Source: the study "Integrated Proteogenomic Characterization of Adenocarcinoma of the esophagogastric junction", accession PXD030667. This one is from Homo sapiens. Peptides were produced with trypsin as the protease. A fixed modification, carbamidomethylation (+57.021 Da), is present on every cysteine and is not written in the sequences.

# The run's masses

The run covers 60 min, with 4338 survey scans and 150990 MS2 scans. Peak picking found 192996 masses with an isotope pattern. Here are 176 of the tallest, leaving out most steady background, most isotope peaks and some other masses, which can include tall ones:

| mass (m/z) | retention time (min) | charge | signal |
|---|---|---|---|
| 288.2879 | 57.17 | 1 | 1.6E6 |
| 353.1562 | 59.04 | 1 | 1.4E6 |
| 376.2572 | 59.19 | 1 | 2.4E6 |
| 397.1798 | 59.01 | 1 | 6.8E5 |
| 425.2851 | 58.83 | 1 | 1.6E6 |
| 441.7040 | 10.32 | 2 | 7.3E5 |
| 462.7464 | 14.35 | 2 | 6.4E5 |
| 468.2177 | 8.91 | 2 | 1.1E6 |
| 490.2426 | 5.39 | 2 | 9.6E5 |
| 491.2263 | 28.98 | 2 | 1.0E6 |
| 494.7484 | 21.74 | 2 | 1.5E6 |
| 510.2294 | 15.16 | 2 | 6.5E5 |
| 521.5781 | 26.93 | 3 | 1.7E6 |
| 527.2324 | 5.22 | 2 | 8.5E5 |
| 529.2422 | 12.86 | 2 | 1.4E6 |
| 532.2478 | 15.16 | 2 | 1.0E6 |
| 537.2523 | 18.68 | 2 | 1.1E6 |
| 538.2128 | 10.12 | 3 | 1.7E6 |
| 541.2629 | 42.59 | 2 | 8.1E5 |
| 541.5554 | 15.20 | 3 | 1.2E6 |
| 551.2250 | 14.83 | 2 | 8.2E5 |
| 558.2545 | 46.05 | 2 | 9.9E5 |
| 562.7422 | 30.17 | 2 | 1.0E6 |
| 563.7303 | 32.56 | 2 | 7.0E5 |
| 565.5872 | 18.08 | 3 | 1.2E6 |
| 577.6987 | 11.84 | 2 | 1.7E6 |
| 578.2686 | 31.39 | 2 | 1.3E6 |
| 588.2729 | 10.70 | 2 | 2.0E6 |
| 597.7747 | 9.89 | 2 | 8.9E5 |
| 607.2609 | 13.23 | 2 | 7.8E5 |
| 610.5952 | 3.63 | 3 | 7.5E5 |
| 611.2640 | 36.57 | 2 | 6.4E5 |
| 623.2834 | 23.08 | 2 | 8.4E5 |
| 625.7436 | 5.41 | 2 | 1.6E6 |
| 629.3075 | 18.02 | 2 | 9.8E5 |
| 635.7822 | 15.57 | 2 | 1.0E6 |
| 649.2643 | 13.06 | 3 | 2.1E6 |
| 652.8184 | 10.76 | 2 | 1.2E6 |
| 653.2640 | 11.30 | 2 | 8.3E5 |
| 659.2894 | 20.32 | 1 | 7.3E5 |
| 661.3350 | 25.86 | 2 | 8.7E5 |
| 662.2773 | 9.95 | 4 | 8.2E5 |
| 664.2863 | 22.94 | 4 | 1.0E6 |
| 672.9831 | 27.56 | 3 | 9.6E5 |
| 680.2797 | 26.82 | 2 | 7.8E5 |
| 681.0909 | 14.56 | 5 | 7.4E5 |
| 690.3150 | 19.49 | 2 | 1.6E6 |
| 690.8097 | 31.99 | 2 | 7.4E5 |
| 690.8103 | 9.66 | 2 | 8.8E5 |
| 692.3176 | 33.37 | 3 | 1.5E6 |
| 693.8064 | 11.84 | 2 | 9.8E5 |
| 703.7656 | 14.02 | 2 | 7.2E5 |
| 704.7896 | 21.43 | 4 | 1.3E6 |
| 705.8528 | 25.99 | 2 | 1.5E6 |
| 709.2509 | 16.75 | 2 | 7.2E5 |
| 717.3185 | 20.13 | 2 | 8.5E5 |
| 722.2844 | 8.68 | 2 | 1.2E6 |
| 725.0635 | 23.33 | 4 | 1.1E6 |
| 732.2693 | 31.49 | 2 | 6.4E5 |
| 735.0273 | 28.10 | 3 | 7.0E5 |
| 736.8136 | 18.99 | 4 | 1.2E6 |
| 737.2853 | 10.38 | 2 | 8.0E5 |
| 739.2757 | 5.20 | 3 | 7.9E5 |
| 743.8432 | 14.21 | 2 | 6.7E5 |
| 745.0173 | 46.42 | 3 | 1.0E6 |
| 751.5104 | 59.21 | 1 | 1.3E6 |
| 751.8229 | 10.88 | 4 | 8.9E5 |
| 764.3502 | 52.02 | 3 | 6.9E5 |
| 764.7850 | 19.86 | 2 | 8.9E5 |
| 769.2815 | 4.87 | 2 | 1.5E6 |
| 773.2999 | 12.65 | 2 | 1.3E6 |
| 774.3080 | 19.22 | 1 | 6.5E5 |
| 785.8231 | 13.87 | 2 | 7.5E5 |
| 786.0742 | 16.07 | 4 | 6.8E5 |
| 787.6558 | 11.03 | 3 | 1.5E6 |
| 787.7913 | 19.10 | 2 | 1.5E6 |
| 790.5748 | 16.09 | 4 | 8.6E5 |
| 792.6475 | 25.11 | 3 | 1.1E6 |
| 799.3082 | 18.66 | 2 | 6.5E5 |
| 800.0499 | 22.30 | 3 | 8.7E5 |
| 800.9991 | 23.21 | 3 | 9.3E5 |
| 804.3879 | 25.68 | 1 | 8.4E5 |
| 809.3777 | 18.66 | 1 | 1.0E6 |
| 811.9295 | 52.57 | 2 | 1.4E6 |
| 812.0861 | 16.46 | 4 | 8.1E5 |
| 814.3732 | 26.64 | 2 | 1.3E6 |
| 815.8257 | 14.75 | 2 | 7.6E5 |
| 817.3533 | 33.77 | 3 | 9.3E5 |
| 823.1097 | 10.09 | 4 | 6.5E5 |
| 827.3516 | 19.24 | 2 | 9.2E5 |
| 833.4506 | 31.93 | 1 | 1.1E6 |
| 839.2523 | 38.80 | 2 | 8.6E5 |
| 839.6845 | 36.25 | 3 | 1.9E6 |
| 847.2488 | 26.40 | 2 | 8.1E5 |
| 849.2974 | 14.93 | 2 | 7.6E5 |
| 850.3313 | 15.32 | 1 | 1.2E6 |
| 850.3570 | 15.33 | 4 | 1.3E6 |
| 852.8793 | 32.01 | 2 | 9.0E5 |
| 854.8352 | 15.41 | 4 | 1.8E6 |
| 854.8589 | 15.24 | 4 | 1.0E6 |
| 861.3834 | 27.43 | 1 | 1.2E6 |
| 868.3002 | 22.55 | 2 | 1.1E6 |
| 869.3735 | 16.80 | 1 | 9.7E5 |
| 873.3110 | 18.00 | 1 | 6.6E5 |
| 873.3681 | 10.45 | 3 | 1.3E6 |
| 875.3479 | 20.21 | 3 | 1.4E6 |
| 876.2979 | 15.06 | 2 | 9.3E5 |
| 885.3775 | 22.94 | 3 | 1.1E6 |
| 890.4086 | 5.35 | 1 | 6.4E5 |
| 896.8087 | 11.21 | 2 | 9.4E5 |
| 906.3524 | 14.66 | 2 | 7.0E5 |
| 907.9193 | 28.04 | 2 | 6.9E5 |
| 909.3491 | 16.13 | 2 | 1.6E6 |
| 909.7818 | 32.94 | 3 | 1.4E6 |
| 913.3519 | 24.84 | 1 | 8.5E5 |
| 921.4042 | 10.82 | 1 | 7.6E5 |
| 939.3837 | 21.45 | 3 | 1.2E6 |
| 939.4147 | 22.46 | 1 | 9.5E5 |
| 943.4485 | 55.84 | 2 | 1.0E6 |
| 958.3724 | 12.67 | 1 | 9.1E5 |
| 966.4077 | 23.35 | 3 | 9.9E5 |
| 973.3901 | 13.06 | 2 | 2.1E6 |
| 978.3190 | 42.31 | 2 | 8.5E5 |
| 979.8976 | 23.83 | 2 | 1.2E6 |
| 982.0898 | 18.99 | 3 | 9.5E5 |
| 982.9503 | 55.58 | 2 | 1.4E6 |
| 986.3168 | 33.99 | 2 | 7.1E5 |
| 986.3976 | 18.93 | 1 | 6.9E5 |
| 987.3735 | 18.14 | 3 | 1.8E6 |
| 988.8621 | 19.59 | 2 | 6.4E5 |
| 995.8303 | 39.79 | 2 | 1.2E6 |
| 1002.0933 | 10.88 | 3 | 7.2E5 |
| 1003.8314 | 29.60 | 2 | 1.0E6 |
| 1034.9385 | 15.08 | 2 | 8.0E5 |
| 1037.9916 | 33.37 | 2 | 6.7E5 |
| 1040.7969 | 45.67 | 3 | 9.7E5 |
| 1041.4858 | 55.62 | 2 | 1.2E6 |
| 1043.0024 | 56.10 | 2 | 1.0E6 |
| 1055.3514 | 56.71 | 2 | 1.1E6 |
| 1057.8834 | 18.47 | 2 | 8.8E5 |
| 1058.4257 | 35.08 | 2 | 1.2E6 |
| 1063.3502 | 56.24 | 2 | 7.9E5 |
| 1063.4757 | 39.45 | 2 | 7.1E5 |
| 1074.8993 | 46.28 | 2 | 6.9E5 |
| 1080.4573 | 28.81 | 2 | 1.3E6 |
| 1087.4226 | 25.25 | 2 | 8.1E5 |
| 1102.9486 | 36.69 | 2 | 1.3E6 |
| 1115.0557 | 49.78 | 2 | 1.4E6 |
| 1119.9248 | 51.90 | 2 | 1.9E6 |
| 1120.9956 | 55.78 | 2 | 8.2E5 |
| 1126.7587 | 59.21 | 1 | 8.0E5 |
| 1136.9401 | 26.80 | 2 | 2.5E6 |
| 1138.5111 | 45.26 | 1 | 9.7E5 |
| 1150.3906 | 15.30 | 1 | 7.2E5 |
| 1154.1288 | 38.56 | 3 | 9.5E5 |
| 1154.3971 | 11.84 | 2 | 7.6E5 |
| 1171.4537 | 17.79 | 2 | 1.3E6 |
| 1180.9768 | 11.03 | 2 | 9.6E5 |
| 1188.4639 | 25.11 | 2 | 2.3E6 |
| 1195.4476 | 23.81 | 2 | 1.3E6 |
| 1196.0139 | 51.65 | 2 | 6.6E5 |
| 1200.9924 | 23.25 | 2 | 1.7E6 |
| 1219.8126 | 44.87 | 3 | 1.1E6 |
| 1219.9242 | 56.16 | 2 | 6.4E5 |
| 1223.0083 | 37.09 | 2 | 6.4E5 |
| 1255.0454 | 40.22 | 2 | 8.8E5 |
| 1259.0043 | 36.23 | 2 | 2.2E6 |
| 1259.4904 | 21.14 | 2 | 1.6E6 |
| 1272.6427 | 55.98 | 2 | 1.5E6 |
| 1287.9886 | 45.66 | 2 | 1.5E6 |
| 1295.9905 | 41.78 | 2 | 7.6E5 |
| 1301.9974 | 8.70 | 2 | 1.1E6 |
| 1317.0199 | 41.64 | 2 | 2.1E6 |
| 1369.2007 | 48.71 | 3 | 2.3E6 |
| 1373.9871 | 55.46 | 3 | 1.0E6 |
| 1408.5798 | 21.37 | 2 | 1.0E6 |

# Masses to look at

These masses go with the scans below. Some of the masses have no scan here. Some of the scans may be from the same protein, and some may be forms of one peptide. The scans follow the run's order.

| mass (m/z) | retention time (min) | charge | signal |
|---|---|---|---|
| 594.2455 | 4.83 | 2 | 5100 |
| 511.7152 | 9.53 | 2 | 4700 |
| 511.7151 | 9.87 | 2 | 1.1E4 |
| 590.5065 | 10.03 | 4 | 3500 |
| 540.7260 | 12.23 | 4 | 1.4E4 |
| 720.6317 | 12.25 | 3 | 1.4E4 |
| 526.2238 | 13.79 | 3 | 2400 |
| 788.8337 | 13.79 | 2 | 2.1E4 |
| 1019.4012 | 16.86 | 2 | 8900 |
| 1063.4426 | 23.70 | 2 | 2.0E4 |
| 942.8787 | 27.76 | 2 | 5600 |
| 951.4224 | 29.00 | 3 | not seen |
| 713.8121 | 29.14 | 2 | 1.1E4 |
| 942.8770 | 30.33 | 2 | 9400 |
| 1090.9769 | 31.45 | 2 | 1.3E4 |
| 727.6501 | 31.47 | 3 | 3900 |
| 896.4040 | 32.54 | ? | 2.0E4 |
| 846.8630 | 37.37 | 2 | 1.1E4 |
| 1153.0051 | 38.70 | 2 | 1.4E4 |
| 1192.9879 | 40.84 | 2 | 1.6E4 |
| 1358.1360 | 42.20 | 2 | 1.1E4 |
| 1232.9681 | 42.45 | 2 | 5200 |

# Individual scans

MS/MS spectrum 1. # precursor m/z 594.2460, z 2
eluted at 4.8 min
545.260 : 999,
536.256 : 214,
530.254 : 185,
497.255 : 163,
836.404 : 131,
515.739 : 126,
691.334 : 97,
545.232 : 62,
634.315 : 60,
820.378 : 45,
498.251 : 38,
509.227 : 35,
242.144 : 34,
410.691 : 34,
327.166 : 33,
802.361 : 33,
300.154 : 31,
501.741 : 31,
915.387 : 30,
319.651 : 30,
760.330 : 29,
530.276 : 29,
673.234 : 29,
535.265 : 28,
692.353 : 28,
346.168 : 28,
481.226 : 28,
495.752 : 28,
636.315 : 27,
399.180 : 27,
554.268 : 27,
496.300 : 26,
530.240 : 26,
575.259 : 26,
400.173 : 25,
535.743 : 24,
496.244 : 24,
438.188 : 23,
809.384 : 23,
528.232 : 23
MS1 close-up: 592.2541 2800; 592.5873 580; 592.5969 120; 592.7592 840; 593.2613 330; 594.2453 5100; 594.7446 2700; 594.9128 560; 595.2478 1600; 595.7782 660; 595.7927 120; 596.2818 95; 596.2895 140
Annotation: internal LEG at 300.154, y6(2+) at 346.168, b4-98 at 399.180, y7(2+) at 410.691, y4 at 497.255, y9-98(2+) at 501.741, precursor-98(2+) at 545.260, y5 at 634.315, b6-18 at 673.234, y6 at 691.334, y7-18 at 802.361, y7 at 820.378
Sequence: SS[Phospho]LEGHGQHR - 80%; else S[Phospho]SLEGHGQHR - 15%
Source protein: FERM, ARHGEF and pleckstrin domain-containing protein 2 (FARP2, O94887)

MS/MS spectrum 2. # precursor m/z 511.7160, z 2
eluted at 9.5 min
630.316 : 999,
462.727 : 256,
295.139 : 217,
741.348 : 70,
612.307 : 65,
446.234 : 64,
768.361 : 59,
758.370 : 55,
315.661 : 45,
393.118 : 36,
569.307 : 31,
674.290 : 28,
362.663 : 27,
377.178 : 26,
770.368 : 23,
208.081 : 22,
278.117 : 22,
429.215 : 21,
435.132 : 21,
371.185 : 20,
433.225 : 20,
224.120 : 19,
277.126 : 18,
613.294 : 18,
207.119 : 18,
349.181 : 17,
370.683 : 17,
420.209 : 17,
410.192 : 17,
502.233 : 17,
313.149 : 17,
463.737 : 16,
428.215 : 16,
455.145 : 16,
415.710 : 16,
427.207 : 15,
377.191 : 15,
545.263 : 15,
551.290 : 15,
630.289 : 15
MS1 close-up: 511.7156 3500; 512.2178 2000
Annotation: b3-98 at 295.139, internal QPS at 313.149, y6(2+) at 315.661, y3 at 349.181, y7-18(2+) at 370.683, b3 at 393.118, y8(2+) at 428.215, y4 at 446.234, precursor-98(2+) at 462.727, y6-18 at 612.307, y6-17 at 613.294, y6 at 630.316, y7-17 at 741.348, y7 at 758.370
Sequence: S[Phospho]PQPSPSSR - 99%
Source protein: FERM, ARHGEF and pleckstrin domain-containing protein 2 (FARP2, O94887)

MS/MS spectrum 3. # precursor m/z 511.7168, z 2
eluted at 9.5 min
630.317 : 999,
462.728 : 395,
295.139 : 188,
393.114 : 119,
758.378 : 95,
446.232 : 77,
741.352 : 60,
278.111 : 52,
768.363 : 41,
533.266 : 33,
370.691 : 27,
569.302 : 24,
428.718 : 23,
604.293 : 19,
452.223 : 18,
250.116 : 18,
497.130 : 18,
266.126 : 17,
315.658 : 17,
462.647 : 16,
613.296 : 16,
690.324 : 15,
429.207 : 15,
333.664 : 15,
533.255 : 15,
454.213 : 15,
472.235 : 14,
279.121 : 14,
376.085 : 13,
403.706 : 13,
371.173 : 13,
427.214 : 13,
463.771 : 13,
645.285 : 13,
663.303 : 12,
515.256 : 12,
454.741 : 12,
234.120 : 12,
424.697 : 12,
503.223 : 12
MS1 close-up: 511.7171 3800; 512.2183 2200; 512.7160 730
Same precursor as scan 2 and at about the same time. Shared peaks include that scan's b3, y4, y6, y6(2+) and y7.
Annotation: b3-98 at 295.139, y6(2+) at 315.658, y7-18(2+) at 370.691, y7-17(2+) at 371.173, b3-17 at 376.085, b3 at 393.114, y4-17 at 429.207, y4 at 446.232, precursor-98(2+) at 462.728, y5-18 at 515.256, y5 at 533.266, y6-17 at 613.296, y6 at 630.317, b7-98 at 663.303, y7-17 at 741.352, y7 at 758.378
Sequence: S[Phospho]PQPSPSSR - 99%
Source protein: FERM, ARHGEF and pleckstrin domain-containing protein 2 (FARP2, O94887)

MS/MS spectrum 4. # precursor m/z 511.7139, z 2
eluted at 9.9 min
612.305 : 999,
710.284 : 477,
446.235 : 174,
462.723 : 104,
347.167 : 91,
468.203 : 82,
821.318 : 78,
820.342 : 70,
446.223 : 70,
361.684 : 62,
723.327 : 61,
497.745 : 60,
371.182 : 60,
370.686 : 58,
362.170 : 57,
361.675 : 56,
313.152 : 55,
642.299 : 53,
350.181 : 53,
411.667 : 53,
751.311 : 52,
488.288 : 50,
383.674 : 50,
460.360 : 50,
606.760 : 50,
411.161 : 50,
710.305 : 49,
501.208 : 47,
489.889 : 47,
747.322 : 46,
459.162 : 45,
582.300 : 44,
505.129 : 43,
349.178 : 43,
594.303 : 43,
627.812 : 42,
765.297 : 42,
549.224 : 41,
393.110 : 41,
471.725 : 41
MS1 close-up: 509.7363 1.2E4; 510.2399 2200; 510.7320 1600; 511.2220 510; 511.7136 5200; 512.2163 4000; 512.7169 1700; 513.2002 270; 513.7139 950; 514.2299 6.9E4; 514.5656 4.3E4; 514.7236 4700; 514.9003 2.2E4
Annotation: b3 at 313.152, y3 at 349.178, y7-98(2+) at 370.686, y7-17(2+) at 411.161, y4 at 446.235, precursor-98(2+) at 462.723, y8(2+) at 468.203, y6-98 at 612.305, y6 at 710.284, y7-18 at 820.342, y7-17 at 821.318
Sequence: SPQPS[Phospho]PSSR - 99%
Source protein: FERM, ARHGEF and pleckstrin domain-containing protein 2 (FARP2, O94887)

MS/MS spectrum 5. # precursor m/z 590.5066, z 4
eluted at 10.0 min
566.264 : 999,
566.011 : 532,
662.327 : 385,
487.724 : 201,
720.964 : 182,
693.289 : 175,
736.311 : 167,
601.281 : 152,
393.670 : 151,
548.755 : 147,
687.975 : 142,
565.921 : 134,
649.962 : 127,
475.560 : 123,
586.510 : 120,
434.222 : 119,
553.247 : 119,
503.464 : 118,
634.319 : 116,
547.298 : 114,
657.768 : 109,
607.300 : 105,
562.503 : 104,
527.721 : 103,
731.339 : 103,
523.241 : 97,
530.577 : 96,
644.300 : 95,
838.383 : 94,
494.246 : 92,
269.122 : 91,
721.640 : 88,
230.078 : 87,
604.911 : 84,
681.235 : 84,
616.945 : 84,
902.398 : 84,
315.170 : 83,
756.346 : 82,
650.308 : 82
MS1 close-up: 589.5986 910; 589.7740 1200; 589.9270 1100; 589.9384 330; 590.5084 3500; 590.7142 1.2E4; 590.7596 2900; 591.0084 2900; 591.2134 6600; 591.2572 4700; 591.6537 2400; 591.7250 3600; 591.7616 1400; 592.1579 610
Annotation: internal GGD at 230.078, y3 at 434.222, b8(2+) at 487.724, y8-98(2+) at 494.246, b9(2+) at 523.241, y4 at 547.298, precursor-98(4+) at 566.011, precursor-98(4+) M+1 at 566.264, b16(3+) at 604.911, y12-98(2+) at 644.300, y11(2+) at 657.768, y5 at 662.327, y12(2+) at 693.289, b14-98(2+) at 736.311
Sequence: AKNEQEHHAGGDS[Phospho]QKDIMQR - 90%
Source protein: N-acetylgalactosaminyltransferase 7 (GALNT7, Q86SF2)

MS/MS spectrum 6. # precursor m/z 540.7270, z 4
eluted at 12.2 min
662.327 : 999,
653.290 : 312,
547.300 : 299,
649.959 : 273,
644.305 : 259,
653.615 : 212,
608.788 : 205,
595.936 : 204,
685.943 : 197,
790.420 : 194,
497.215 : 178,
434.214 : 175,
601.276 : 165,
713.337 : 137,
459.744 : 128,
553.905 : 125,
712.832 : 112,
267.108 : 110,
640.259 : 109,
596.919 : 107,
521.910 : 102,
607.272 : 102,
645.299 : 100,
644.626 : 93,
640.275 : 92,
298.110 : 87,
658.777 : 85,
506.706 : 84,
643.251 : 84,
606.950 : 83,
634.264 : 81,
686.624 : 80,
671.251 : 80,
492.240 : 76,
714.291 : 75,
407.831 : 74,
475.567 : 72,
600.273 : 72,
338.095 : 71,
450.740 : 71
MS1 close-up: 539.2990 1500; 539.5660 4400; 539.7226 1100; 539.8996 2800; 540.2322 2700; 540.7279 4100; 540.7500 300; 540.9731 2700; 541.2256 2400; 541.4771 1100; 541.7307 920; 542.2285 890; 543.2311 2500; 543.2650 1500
Against scan 5, this peptide measures about 199.12 Da lighter. Shared peaks include scan 5's y3, y4 and y5.
Annotation: internal EH at 267.108, y3 at 434.214, y7-18(2+) at 450.740, y7(2+) at 459.744, y4 at 547.300, y14(3+) at 553.905, y15(3+) at 596.919, y11-98(2+) at 608.788, y12-98(2+) at 644.305, y5-17 at 645.299, y5 at 662.327, y13-98(2+) at 712.832, y13-98(2+) M+1 at 713.337, y6 at 790.420
Sequence: NEQEHHAGGDS[Phospho]QKDIMQR - 99%
Source protein: N-acetylgalactosaminyltransferase 7 (GALNT7, Q86SF2)

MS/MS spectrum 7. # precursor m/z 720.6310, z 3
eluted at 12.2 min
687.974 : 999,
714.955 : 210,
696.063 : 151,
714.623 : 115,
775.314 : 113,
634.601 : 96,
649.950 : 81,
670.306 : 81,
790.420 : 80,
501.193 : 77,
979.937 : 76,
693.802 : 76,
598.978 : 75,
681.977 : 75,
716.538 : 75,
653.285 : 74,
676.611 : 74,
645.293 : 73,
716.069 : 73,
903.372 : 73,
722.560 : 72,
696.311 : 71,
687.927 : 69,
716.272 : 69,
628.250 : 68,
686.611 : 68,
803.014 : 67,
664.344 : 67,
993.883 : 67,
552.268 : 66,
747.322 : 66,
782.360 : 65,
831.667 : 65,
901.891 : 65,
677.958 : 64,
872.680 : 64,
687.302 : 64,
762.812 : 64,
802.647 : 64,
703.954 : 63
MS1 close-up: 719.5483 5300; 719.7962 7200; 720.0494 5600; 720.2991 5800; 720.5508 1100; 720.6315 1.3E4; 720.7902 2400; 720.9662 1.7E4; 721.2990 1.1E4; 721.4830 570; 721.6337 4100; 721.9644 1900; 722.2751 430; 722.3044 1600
Annotation: b4 at 501.193, y5-17 at 645.293, precursor-98(3+) at 687.974, precursor-18(3+) at 714.623, precursor-17(3+) at 714.955, b6 at 775.314, y6 at 790.420, b8 at 903.372
Sequence: NEQEHHAGGDS[Phospho]QKDIMQR - 60%
Source protein: N-acetylgalactosaminyltransferase 7 (GALNT7, Q86SF2), if the peptide is right

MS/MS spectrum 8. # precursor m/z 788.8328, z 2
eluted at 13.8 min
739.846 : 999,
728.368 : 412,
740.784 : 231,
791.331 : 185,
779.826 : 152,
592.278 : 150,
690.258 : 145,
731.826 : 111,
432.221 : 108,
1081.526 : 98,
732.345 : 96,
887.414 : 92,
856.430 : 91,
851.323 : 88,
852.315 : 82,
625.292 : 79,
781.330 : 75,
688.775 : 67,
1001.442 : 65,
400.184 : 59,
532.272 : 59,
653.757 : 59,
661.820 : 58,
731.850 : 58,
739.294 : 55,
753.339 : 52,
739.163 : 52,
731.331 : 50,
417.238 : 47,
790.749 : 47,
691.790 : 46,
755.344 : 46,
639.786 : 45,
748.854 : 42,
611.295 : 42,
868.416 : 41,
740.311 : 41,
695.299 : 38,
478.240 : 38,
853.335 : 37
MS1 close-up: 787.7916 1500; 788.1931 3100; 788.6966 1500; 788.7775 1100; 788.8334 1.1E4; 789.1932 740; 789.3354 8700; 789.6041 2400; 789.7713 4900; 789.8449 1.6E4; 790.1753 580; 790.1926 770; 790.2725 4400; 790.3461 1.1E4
Annotation: y4 at 417.238, b5-98 at 478.240, y5 at 532.272, b6-98 at 592.278, y12-98(2+) at 639.786, y12(2+) at 688.775, b6 at 690.258, y13(2+) at 739.294, precursor-98(2+) at 739.846, precursor-18(2+) at 779.826, y8 at 887.414, y9 at 1001.442
Sequence: VTAS[Phospho]HNPEEDNGVK - 90%
Source protein: Phosphoacetylglucosamine mutase (PGM3, O95394)

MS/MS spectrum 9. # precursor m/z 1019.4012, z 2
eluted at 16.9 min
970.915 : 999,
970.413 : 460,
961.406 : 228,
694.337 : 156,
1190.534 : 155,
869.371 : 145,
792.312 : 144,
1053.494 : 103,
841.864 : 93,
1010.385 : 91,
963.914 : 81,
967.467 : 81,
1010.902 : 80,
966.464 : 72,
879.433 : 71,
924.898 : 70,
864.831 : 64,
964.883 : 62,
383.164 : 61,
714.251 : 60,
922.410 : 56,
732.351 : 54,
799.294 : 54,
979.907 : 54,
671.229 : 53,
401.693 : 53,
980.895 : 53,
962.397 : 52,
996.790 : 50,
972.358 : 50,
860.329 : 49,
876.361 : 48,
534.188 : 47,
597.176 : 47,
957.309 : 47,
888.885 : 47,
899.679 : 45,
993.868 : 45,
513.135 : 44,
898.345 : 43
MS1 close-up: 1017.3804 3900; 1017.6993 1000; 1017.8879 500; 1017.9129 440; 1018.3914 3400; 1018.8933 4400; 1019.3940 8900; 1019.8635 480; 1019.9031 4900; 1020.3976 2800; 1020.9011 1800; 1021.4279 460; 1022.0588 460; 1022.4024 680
Annotation: internal SAHS at 383.164, y16(2+) at 841.864, y8 at 879.433, y9 at 966.464, y9 M+1 at 967.467, precursor-98(2+) at 970.413, precursor-98(2+) M+1 at 970.915, precursor-18(2+) at 1010.385, y10 at 1053.494
Sequence: TSS[Phospho]SSCSAHSSFSSTGQPR - 40%; else T[Phospho]SSSSCSAHSSFSSTGQPR - 15%; else TS[Phospho]SSSCSAHSSFSSTGQPR - 10%; else TSSSSCS[Phospho]AHSSFSSTGQPR - 10%
Source protein: Rho guanine nucleotide exchange factor 6 (ARHGEF6, Q15052), if the peptide is right

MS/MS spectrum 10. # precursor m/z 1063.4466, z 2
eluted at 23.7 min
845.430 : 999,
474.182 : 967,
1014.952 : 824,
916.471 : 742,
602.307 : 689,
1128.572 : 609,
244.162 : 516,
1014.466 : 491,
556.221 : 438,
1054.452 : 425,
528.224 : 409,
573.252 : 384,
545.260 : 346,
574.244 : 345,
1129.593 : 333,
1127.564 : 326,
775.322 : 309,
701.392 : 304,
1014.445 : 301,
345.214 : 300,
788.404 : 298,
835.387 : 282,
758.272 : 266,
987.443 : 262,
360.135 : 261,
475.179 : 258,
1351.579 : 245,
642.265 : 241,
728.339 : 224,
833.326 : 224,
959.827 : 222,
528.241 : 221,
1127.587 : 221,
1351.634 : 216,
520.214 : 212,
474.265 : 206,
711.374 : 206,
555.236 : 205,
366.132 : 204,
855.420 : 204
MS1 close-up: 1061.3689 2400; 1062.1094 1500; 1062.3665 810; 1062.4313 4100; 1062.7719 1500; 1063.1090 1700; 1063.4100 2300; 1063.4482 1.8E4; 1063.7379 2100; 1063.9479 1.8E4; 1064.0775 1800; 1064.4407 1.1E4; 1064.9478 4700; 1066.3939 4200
Annotation: y2 at 244.162, y3 at 345.214, b3 at 360.135, b4 at 474.182, b5-18 at 555.236, b5-17 at 556.221, b5 at 573.252, y5 at 602.307, b6-18 at 642.265, y6 at 701.392, y15-98(2+) at 728.339, b7-17 at 758.272, b7 at 775.322, y7 at 788.404, y8 at 845.430, y9 at 916.471, precursor-98(2+) at 1014.466, precursor-18(2+) at 1054.452, y11 at 1127.564, y13 at 1351.579
Sequence: TEENVSDGS[Phospho]PNAGSVEQTPK - 95%
Source protein: Cyclin-dependent kinase inhibitor 1B (CDKN1B, P46527)

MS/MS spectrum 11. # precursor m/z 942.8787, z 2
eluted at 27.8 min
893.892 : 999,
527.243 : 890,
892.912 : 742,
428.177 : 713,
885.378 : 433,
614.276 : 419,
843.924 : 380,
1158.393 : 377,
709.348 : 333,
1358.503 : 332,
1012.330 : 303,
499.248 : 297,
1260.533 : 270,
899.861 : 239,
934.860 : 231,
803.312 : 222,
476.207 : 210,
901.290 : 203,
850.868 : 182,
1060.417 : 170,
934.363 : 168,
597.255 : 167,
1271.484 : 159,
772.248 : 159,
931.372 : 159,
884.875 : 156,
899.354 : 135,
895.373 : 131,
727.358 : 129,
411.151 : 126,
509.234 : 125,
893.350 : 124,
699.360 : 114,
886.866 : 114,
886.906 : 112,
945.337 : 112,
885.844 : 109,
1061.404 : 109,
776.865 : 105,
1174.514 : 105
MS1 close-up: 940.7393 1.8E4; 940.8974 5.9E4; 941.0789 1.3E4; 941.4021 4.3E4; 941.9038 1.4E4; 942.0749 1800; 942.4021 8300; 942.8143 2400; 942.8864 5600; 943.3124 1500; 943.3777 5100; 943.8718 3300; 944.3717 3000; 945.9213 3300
Annotation: b4-17 at 411.151, b4 at 428.177, y4 at 476.207, a5 at 499.248, b5-18 at 509.234, b5 at 527.243, b6-17 at 597.255, b6 at 614.276, a7 at 699.360, b7-18 at 709.348, b7 at 727.358, y6 at 772.248, y7-98 at 803.312, precursor-98(2+) at 893.892, y15(2+) at 899.354, y15(2+) M+1 at 899.861, y7 at 901.290, y8-98 at 931.372, precursor-17(2+) at 934.363, precursor-17(2+) M+1 at 934.860, y8-17 at 1012.330, y9-98 at 1060.417, y9 at 1158.393, y11-98 at 1260.533, y10 at 1271.484, y11 at 1358.503
Sequence: SPNEVSLEQES[Phospho]EDDAR - 99%
Source protein: FERM, ARHGEF and pleckstrin domain-containing protein 2 (FARP2, O94887)

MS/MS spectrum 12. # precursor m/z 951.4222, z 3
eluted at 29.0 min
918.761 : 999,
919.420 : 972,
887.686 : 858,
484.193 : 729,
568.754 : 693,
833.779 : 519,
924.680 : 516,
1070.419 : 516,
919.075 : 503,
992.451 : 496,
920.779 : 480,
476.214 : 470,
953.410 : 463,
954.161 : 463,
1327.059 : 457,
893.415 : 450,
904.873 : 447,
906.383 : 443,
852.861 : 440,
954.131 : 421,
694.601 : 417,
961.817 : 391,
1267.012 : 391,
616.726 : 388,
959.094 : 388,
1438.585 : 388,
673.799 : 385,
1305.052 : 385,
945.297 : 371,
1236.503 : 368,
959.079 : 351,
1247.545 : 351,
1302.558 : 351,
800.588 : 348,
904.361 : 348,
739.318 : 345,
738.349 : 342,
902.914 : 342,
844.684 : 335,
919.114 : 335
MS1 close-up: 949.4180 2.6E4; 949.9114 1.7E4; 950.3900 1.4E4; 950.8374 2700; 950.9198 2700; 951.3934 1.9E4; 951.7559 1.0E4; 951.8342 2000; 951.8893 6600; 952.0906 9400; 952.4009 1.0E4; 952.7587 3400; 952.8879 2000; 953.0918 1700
Annotation: y4 at 476.214, precursor-98(3+) at 918.761
Sequence: TVCTRPPRSPNEVSLEQES[Phospho]EDDAR - 20%; else TVCTRPPRS[Phospho]PNEVSLEQESEDDAR - 20%; else TVCTRPPRSPNEVS[Phospho]LEQESEDDAR - 10%
Source protein: FERM, ARHGEF and pleckstrin domain-containing protein 2 (FARP2, O94887), if the peptide is right

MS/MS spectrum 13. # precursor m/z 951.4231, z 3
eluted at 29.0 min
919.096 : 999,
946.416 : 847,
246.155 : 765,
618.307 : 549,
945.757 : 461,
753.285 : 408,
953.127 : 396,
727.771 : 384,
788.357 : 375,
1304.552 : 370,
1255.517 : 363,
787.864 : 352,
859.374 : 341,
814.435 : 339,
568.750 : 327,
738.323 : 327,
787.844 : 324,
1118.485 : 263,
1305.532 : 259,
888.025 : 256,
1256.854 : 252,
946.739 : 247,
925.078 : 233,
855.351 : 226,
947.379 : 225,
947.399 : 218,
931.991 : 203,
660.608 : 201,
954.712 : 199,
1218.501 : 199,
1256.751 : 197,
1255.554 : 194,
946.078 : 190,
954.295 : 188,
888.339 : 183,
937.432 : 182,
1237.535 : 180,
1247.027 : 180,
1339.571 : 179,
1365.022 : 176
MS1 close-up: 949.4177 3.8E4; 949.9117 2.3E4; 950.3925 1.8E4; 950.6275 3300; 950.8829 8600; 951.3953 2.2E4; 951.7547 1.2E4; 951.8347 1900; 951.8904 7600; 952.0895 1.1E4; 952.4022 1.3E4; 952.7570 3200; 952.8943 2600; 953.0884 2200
Annotation: y2 at 246.155, b5 at 618.307, b12(2+) at 738.323, b13(2+) at 787.864, y15(2+) at 859.374, precursor-17(3+) at 945.757, b9-17 at 1118.485, b21-18(2+) at 1237.535, b23(2+) at 1339.571
Sequence: TVCTRPPRS[Phospho]PNEVSLEQESEDDAR - 85%
Source protein: FERM, ARHGEF and pleckstrin domain-containing protein 2 (FARP2, O94887)

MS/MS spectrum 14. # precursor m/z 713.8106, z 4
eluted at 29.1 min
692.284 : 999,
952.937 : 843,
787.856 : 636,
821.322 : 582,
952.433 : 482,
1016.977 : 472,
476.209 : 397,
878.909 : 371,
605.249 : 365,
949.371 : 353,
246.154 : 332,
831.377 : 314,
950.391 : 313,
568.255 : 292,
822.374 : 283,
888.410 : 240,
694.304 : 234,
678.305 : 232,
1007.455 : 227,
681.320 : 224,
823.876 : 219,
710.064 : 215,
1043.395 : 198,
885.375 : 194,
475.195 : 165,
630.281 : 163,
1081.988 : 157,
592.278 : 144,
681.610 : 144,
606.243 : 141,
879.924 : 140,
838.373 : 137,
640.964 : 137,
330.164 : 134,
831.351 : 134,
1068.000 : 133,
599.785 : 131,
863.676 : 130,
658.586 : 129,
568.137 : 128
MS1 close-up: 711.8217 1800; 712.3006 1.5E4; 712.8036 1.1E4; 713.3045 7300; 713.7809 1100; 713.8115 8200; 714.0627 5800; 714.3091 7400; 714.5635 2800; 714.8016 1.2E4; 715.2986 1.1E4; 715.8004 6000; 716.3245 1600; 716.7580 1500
Annotation: y2 at 246.154, internal SLE at 330.164, y8(2+) at 475.195, y4 at 476.209, b9(2+) at 568.255, b15(3+) at 592.278, y5 at 605.249, y6 at 692.284, b13(2+) at 787.856, y7 at 821.322, b14-18(2+) at 822.374, b21(3+) at 831.351, b14(2+) at 831.377, b15-18(2+) at 878.909, y8 at 949.371, b16(2+) at 952.433, b16(2+) M+1 at 952.937, b17-18(2+) at 1007.455
Sequence: TVCTRPPRS[Phospho]PNEVSLEQESEDDAR - 50%; else T[Phospho]VCTRPPRSPNEVSLEQESEDDAR - 30%; else TVCT[Phospho]RPPRSPNEVSLEQESEDDAR - 10%
Source protein: FERM, ARHGEF and pleckstrin domain-containing protein 2 (FARP2, O94887)

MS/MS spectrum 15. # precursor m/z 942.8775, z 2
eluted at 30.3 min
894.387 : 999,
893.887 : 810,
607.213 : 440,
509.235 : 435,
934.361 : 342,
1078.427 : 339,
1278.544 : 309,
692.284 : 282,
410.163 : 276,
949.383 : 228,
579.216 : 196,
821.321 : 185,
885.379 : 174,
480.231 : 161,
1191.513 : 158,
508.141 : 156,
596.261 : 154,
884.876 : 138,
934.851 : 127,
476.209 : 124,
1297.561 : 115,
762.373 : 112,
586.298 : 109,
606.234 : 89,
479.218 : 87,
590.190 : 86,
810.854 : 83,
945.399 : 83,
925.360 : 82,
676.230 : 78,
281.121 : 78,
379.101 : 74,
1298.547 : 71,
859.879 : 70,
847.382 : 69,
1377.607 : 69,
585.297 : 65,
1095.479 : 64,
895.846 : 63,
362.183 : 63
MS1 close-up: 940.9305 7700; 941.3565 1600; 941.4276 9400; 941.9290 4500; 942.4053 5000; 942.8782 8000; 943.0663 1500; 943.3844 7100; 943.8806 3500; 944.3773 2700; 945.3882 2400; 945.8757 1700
Annotation: b3-98 at 281.121, b3 at 379.101, b4-98 at 410.163, y4 at 476.209, b4 at 508.141, b5-98 at 509.235, a5 at 579.216, b5-17 at 590.190, y10(2+) at 596.261, b5 at 607.213, b6-18 at 676.230, y6 at 692.284, y14(2+) at 810.854, y7 at 821.321, precursor-98(2+) at 893.887, precursor-98(2+) M+1 at 894.387, precursor-17(2+) at 934.361, y8 at 949.383, y9 at 1078.427, b10-98 at 1095.479, y10 at 1191.513, y11 at 1278.544, y12 at 1377.607
Sequence: S[Phospho]PNEVSLEQESEDDAR - 99%
Source protein: FERM, ARHGEF and pleckstrin domain-containing protein 2 (FARP2, O94887)

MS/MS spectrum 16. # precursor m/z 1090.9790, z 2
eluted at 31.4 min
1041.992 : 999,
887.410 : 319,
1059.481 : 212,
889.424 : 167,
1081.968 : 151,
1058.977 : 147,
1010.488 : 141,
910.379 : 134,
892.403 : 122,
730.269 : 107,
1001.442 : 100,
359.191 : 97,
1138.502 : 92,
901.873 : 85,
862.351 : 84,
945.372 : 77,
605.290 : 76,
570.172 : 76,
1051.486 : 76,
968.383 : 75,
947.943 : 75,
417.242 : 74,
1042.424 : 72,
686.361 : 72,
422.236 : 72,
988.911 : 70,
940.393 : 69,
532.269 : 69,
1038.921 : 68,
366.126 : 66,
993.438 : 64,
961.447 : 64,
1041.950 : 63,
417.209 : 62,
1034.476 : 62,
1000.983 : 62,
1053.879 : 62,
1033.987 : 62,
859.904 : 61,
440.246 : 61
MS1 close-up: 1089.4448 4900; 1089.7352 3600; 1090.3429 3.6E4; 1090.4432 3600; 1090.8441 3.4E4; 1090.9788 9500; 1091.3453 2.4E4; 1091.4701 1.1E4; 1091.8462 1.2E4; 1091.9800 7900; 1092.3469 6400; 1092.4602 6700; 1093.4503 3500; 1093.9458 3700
Compared with scan 8, this peptide measures about 604.29 Da heavier. Recurring here: that scan's y4, y5, y8 and y9.
Annotation: b4 at 359.191, y4 at 417.242, b5-18 at 440.246, y5 at 532.269, b6 at 605.290, b7-18 at 686.361, y15(2+) at 862.351, y8 at 887.410, y17(2+) at 940.393, y18-98(2+) at 947.943, b18(2+) at 968.383, y9 at 1001.442, precursor-98(2+) at 1041.992, precursor-64(2+) at 1058.977, precursor-64(2+) M+1 at 1059.481, precursor-18(2+) at 1081.968, y10 at 1138.502
Sequence: STIGVM[Oxidation]VTAS[Phospho]HNPEEDNGVK - 65%; else STIGVM[Oxidation]VT[Phospho]ASHNPEEDNGVK - 35%
Source protein: Phosphoacetylglucosamine mutase (PGM3, O95394)

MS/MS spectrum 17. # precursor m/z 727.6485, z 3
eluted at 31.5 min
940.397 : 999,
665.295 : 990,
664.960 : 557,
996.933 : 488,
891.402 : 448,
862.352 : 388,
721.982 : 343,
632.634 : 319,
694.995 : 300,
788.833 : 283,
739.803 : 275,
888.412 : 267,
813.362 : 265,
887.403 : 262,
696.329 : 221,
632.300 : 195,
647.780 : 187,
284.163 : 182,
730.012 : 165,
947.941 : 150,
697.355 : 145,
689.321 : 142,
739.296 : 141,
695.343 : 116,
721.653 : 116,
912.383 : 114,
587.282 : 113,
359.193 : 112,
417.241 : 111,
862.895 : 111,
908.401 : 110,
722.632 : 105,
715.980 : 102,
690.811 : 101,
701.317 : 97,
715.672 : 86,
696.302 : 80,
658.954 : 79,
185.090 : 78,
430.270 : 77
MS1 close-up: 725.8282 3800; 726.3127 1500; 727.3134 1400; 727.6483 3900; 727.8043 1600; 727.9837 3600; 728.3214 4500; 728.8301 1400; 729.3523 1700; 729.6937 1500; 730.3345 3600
Compared with scan 8, the neutral mass is about 604.27 Da heavier. The peaks in common include that scan's y4, y8 and y13(2+).
Annotation: b3-18 at 284.163, b4 at 359.193, y4 at 417.241, b6-18 at 587.282, b12(2+) at 647.780, y18(3+) at 664.960, y18(3+) M+1 at 665.295, precursor-98(3+) at 694.995, b13(2+) at 696.302, precursor-18(3+) at 721.653, precursor-17(3+) at 721.982, y13(2+) at 739.296, y14(2+) at 788.833, y15-98(2+) at 813.362, y15(2+) at 862.352, y16-98(2+) at 862.895, y8 at 887.403, y8 M+1 at 888.412, y17-98(2+) at 891.402, y17-64(2+) at 908.401, y17(2+) at 940.397, y18-98(2+) at 947.941, y18(2+) at 996.933
Sequence: STIGVM[Oxidation]VTAS[Phospho]HNPEEDNGVK - 60%; else STIGVM[Oxidation]VT[Phospho]ASHNPEEDNGVK - 30%
Source protein: Phosphoacetylglucosamine mutase (PGM3, O95394)

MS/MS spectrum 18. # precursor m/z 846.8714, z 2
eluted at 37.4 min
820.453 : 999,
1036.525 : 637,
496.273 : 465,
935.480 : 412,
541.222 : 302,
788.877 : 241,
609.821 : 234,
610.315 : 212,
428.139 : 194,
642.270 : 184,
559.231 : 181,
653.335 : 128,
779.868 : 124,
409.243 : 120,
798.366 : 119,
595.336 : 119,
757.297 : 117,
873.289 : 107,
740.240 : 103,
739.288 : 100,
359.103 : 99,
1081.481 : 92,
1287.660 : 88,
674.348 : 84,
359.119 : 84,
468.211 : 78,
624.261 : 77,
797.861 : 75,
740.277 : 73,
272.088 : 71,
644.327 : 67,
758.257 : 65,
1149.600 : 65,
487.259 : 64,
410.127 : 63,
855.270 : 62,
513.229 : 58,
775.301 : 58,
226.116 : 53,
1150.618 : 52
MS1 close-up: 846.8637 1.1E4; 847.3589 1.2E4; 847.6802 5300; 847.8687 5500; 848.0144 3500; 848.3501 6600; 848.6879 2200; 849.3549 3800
Annotation: internal PQ at 226.116, b3-18 at 272.088, b4-18 at 359.119, y3 at 409.243, y4 at 496.273, b6-98 at 559.231, y5 at 595.336, y11-98(2+) at 609.821, y12-98(2+) at 653.335, internal PQVSYV at 674.348, b7-18 at 740.240, b7 at 758.257, b8-98 at 775.301, y7 at 820.453, b8-18 at 855.270, b8 at 873.289, y8 at 935.480, y9 at 1036.525, y10 at 1149.600
Sequence: DSSSS[Phospho]LTDPQVSYVK - 70%; else DSSS[Phospho]SLTDPQVSYVK - 20%
Source protein: FERM, ARHGEF and pleckstrin domain-containing protein 2 (FARP2, O94887)

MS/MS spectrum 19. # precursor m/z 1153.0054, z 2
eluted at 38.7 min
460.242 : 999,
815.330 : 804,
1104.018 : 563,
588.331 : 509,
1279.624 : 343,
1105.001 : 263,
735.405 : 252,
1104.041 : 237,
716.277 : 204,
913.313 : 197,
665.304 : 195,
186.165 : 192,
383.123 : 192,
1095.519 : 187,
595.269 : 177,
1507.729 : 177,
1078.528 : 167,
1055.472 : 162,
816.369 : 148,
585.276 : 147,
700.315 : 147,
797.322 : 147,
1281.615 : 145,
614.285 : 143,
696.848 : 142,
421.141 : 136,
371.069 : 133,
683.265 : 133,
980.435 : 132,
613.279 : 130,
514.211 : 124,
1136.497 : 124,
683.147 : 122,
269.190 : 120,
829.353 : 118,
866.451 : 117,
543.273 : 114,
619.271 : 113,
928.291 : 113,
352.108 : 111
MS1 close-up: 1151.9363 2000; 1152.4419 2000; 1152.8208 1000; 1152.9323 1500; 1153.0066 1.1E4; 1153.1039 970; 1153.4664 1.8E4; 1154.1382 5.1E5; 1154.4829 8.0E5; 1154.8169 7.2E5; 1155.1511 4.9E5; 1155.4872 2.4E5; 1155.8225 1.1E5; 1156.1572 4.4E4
Annotation: y4 at 460.242, y5 at 588.331, b6-18 at 613.279, y13(2+) at 696.848, b7-98 at 700.315, y6 at 735.405, b8-98 at 815.330, y15-17(2+) at 829.353, b8 at 913.313, b19-98(2+) at 980.435, y9 at 1078.528, precursor-98(2+) at 1104.018, y12 at 1279.624, y14 at 1507.729
Sequence: VISDSES[Phospho]DIGGSDVEFKPDTK - 55%; else VIS[Phospho]DSESDIGGSDVEFKPDTK - 20%; else VISDS[Phospho]ESDIGGSDVEFKPDTK - 15%
Source protein: DNA mismatch repair protein Msh6 (MSH6, P52701)

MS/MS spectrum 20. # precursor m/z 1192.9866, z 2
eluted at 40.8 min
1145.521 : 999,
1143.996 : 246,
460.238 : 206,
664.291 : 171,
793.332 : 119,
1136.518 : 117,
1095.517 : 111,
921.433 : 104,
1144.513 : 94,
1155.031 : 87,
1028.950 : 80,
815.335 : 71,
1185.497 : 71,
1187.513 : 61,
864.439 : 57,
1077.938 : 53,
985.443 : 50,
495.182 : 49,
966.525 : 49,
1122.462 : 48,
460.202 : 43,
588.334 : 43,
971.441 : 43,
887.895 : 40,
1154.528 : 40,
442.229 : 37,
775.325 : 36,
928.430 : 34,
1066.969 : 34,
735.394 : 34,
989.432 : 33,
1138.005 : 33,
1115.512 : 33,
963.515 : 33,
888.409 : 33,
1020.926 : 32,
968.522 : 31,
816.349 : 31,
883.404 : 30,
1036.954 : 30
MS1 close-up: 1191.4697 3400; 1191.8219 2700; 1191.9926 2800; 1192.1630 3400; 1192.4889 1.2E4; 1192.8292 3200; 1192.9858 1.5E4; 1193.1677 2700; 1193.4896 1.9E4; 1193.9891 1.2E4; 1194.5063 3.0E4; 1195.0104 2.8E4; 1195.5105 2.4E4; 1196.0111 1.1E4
Annotation: y4-18 at 442.229, y4 at 460.238, b4 at 495.182, y5 at 588.334, y6 at 735.394, b8-98 at 815.335, y7 at 864.439, b9-98 at 928.430, y8 at 963.515, b10-98 at 985.443, precursor-98(2+) at 1143.996
Sequence: VIS[Phospho]DSESDIGGS[Phospho]DVEFKPDTK - 55%; else VISDSES[Phospho]DIGGS[Phospho]DVEFKPDTK - 20%; else VISDS[Phospho]ESDIGGS[Phospho]DVEFKPDTK - 15%
Source protein: DNA mismatch repair protein Msh6 (MSH6, P52701)

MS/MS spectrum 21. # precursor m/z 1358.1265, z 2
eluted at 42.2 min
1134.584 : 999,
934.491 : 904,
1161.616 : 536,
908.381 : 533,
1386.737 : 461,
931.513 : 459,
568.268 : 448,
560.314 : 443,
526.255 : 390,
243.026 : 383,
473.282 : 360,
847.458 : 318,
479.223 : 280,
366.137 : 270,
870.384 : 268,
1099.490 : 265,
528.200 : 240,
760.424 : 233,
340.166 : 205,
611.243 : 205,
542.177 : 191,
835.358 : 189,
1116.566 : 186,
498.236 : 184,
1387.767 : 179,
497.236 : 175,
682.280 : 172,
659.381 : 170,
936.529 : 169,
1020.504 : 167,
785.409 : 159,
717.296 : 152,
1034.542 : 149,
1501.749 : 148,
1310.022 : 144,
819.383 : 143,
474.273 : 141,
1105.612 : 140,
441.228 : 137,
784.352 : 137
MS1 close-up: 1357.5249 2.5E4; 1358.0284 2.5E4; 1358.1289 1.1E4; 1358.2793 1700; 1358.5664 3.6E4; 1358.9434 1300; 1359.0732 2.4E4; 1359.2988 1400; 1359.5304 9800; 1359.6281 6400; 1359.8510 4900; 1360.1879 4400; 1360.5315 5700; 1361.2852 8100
Annotation: y4 at 473.282, y5 at 560.314, y6 at 659.381, y7 at 760.424, b9 at 819.383, y8 at 847.458, y9 at 934.491, y12 at 1161.616, y14 at 1386.737
Sequence: SSSLSAANTS[Phospho]QTNPQGAVSSTVSGLQR - 25%; else SSSLSAANTSQT[Phospho]NPQGAVSSTVSGLQR - 20%; else S[Phospho]SSLSAANTSQTNPQGAVSSTVSGLQR - 20%; else SSS[Phospho]LSAANTSQTNPQGAVSSTVSGLQR - 10%
Source protein: Rho guanine nucleotide exchange factor 6 (ARHGEF6, Q15052), if the peptide is right

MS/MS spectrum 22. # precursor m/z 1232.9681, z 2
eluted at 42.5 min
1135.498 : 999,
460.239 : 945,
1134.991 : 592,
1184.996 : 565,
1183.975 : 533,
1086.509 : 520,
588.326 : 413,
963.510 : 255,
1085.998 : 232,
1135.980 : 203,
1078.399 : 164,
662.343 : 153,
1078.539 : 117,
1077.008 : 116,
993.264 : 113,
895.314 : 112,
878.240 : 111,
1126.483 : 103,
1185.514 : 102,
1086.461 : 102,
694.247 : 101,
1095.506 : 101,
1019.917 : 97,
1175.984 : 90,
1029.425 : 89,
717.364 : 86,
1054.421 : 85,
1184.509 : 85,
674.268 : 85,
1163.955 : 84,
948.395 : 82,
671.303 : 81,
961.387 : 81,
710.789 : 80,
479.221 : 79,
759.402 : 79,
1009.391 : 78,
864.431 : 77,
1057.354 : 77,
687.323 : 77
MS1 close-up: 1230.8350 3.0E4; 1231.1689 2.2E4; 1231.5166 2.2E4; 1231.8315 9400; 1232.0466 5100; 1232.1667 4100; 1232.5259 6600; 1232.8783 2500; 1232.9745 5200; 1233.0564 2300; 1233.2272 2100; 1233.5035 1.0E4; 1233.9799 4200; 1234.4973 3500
Annotation: y4 at 460.239, y5 at 588.326, y7 at 864.431, b8-98 at 895.314, y8 at 963.510, y9 at 1078.539, precursor-98(2+) at 1183.975
Sequence: VIS[Phospho]DSES[Phospho]DIGGS[Phospho]DVEFKPDTK - 40%; else VIS[Phospho]DS[Phospho]ESDIGGS[Phospho]DVEFKPDTK - 25%; else VISDS[Phospho]ES[Phospho]DIGGS[Phospho]DVEFKPDTK - 15%
Source protein: DNA mismatch repair protein Msh6 (MSH6, P52701), if the peptide is right

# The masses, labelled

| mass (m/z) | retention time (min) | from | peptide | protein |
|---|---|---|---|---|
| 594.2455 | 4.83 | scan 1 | SS[Phospho]LEGHGQHR (site uncertain) | FARP2 |
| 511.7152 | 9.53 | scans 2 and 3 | S[Phospho]PQPSPSSR | FARP2 |
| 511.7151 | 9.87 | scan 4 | SPQPS[Phospho]PSSR | FARP2 |
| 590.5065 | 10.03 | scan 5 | AKNEQEHHAGGDS[Phospho]QKDIMQR | GALNT7 |
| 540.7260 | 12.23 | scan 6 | NEQEHHAGGDS[Phospho]QKDIMQR | GALNT7 |
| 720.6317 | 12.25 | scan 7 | NEQEHHAGGDS[Phospho]QKDIMQR (uncertain) | GALNT7, if the peptide is right |
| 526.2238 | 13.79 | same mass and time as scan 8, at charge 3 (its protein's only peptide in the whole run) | VTAS[Phospho]HNPEEDNGVK | PGM3 (rests on one peptide) |
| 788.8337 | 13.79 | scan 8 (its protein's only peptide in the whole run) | VTAS[Phospho]HNPEEDNGVK | PGM3 (rests on one peptide) |
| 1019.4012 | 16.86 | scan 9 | TSS[Phospho]SSCSAHSSFSSTGQPR (only a guess) | ARHGEF6, if the peptide is right |
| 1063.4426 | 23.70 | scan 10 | TEENVSDGS[Phospho]PNAGSVEQTPK | CDKN1B |
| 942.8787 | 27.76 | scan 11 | SPNEVSLEQES[Phospho]EDDAR | FARP2 |
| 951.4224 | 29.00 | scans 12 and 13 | TVCTRPPRS[Phospho]PNEVSLEQESEDDAR | FARP2 |
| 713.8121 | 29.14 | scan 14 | TVCTRPPRS[Phospho]PNEVSLEQESEDDAR (site uncertain) | FARP2 |
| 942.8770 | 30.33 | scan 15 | S[Phospho]PNEVSLEQESEDDAR | FARP2 |
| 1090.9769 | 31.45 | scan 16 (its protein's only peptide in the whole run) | STIGVM[Oxidation]VTAS[Phospho]HNPEEDNGVK (site uncertain) | PGM3 (rests on one peptide) |
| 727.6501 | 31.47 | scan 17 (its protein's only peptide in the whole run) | STIGVM[Oxidation]VTAS[Phospho]HNPEEDNGVK (site uncertain) | PGM3 (rests on one peptide) |
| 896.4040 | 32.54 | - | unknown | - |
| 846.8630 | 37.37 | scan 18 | DSSSS[Phospho]LTDPQVSYVK (site uncertain) | FARP2 |
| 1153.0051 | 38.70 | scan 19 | VISDSES[Phospho]DIGGSDVEFKPDTK (site uncertain) | MSH6 |
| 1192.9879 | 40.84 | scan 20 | VIS[Phospho]DSESDIGGS[Phospho]DVEFKPDTK (site uncertain) | MSH6 |
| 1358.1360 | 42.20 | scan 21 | SSSLSAANTS[Phospho]QTNPQGAVSSTVSGLQR (only a guess) | ARHGEF6, if the peptide is right |
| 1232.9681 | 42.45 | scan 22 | VIS[Phospho]DSES[Phospho]DIGGS[Phospho]DVEFKPDTK (only a guess) | MSH6, if the peptide is right |

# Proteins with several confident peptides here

- Scans 1, 2, 3, 4, 11, 13, 14, 15 and 18: 5 peptides of FERM, ARHGEF and pleckstrin domain-containing protein 2 (FARP2, O94887). These scans cover residues 424-438, 476-484, 868-891 and 895-904 of its 1054 residues. Scan 12 may belong here too.
- Scans 5 and 6: 2 peptides of N-acetylgalactosaminyltransferase 7 (GALNT7, Q86SF2). These scans cover residues 91-110 of its 657 residues. Scan 7 may belong here too.
- Scans 8, 16 and 17: 2 peptides of Phosphoacetylglucosamine mutase (PGM3, O95394). These scans cover residues 55-74 of its 542 residues.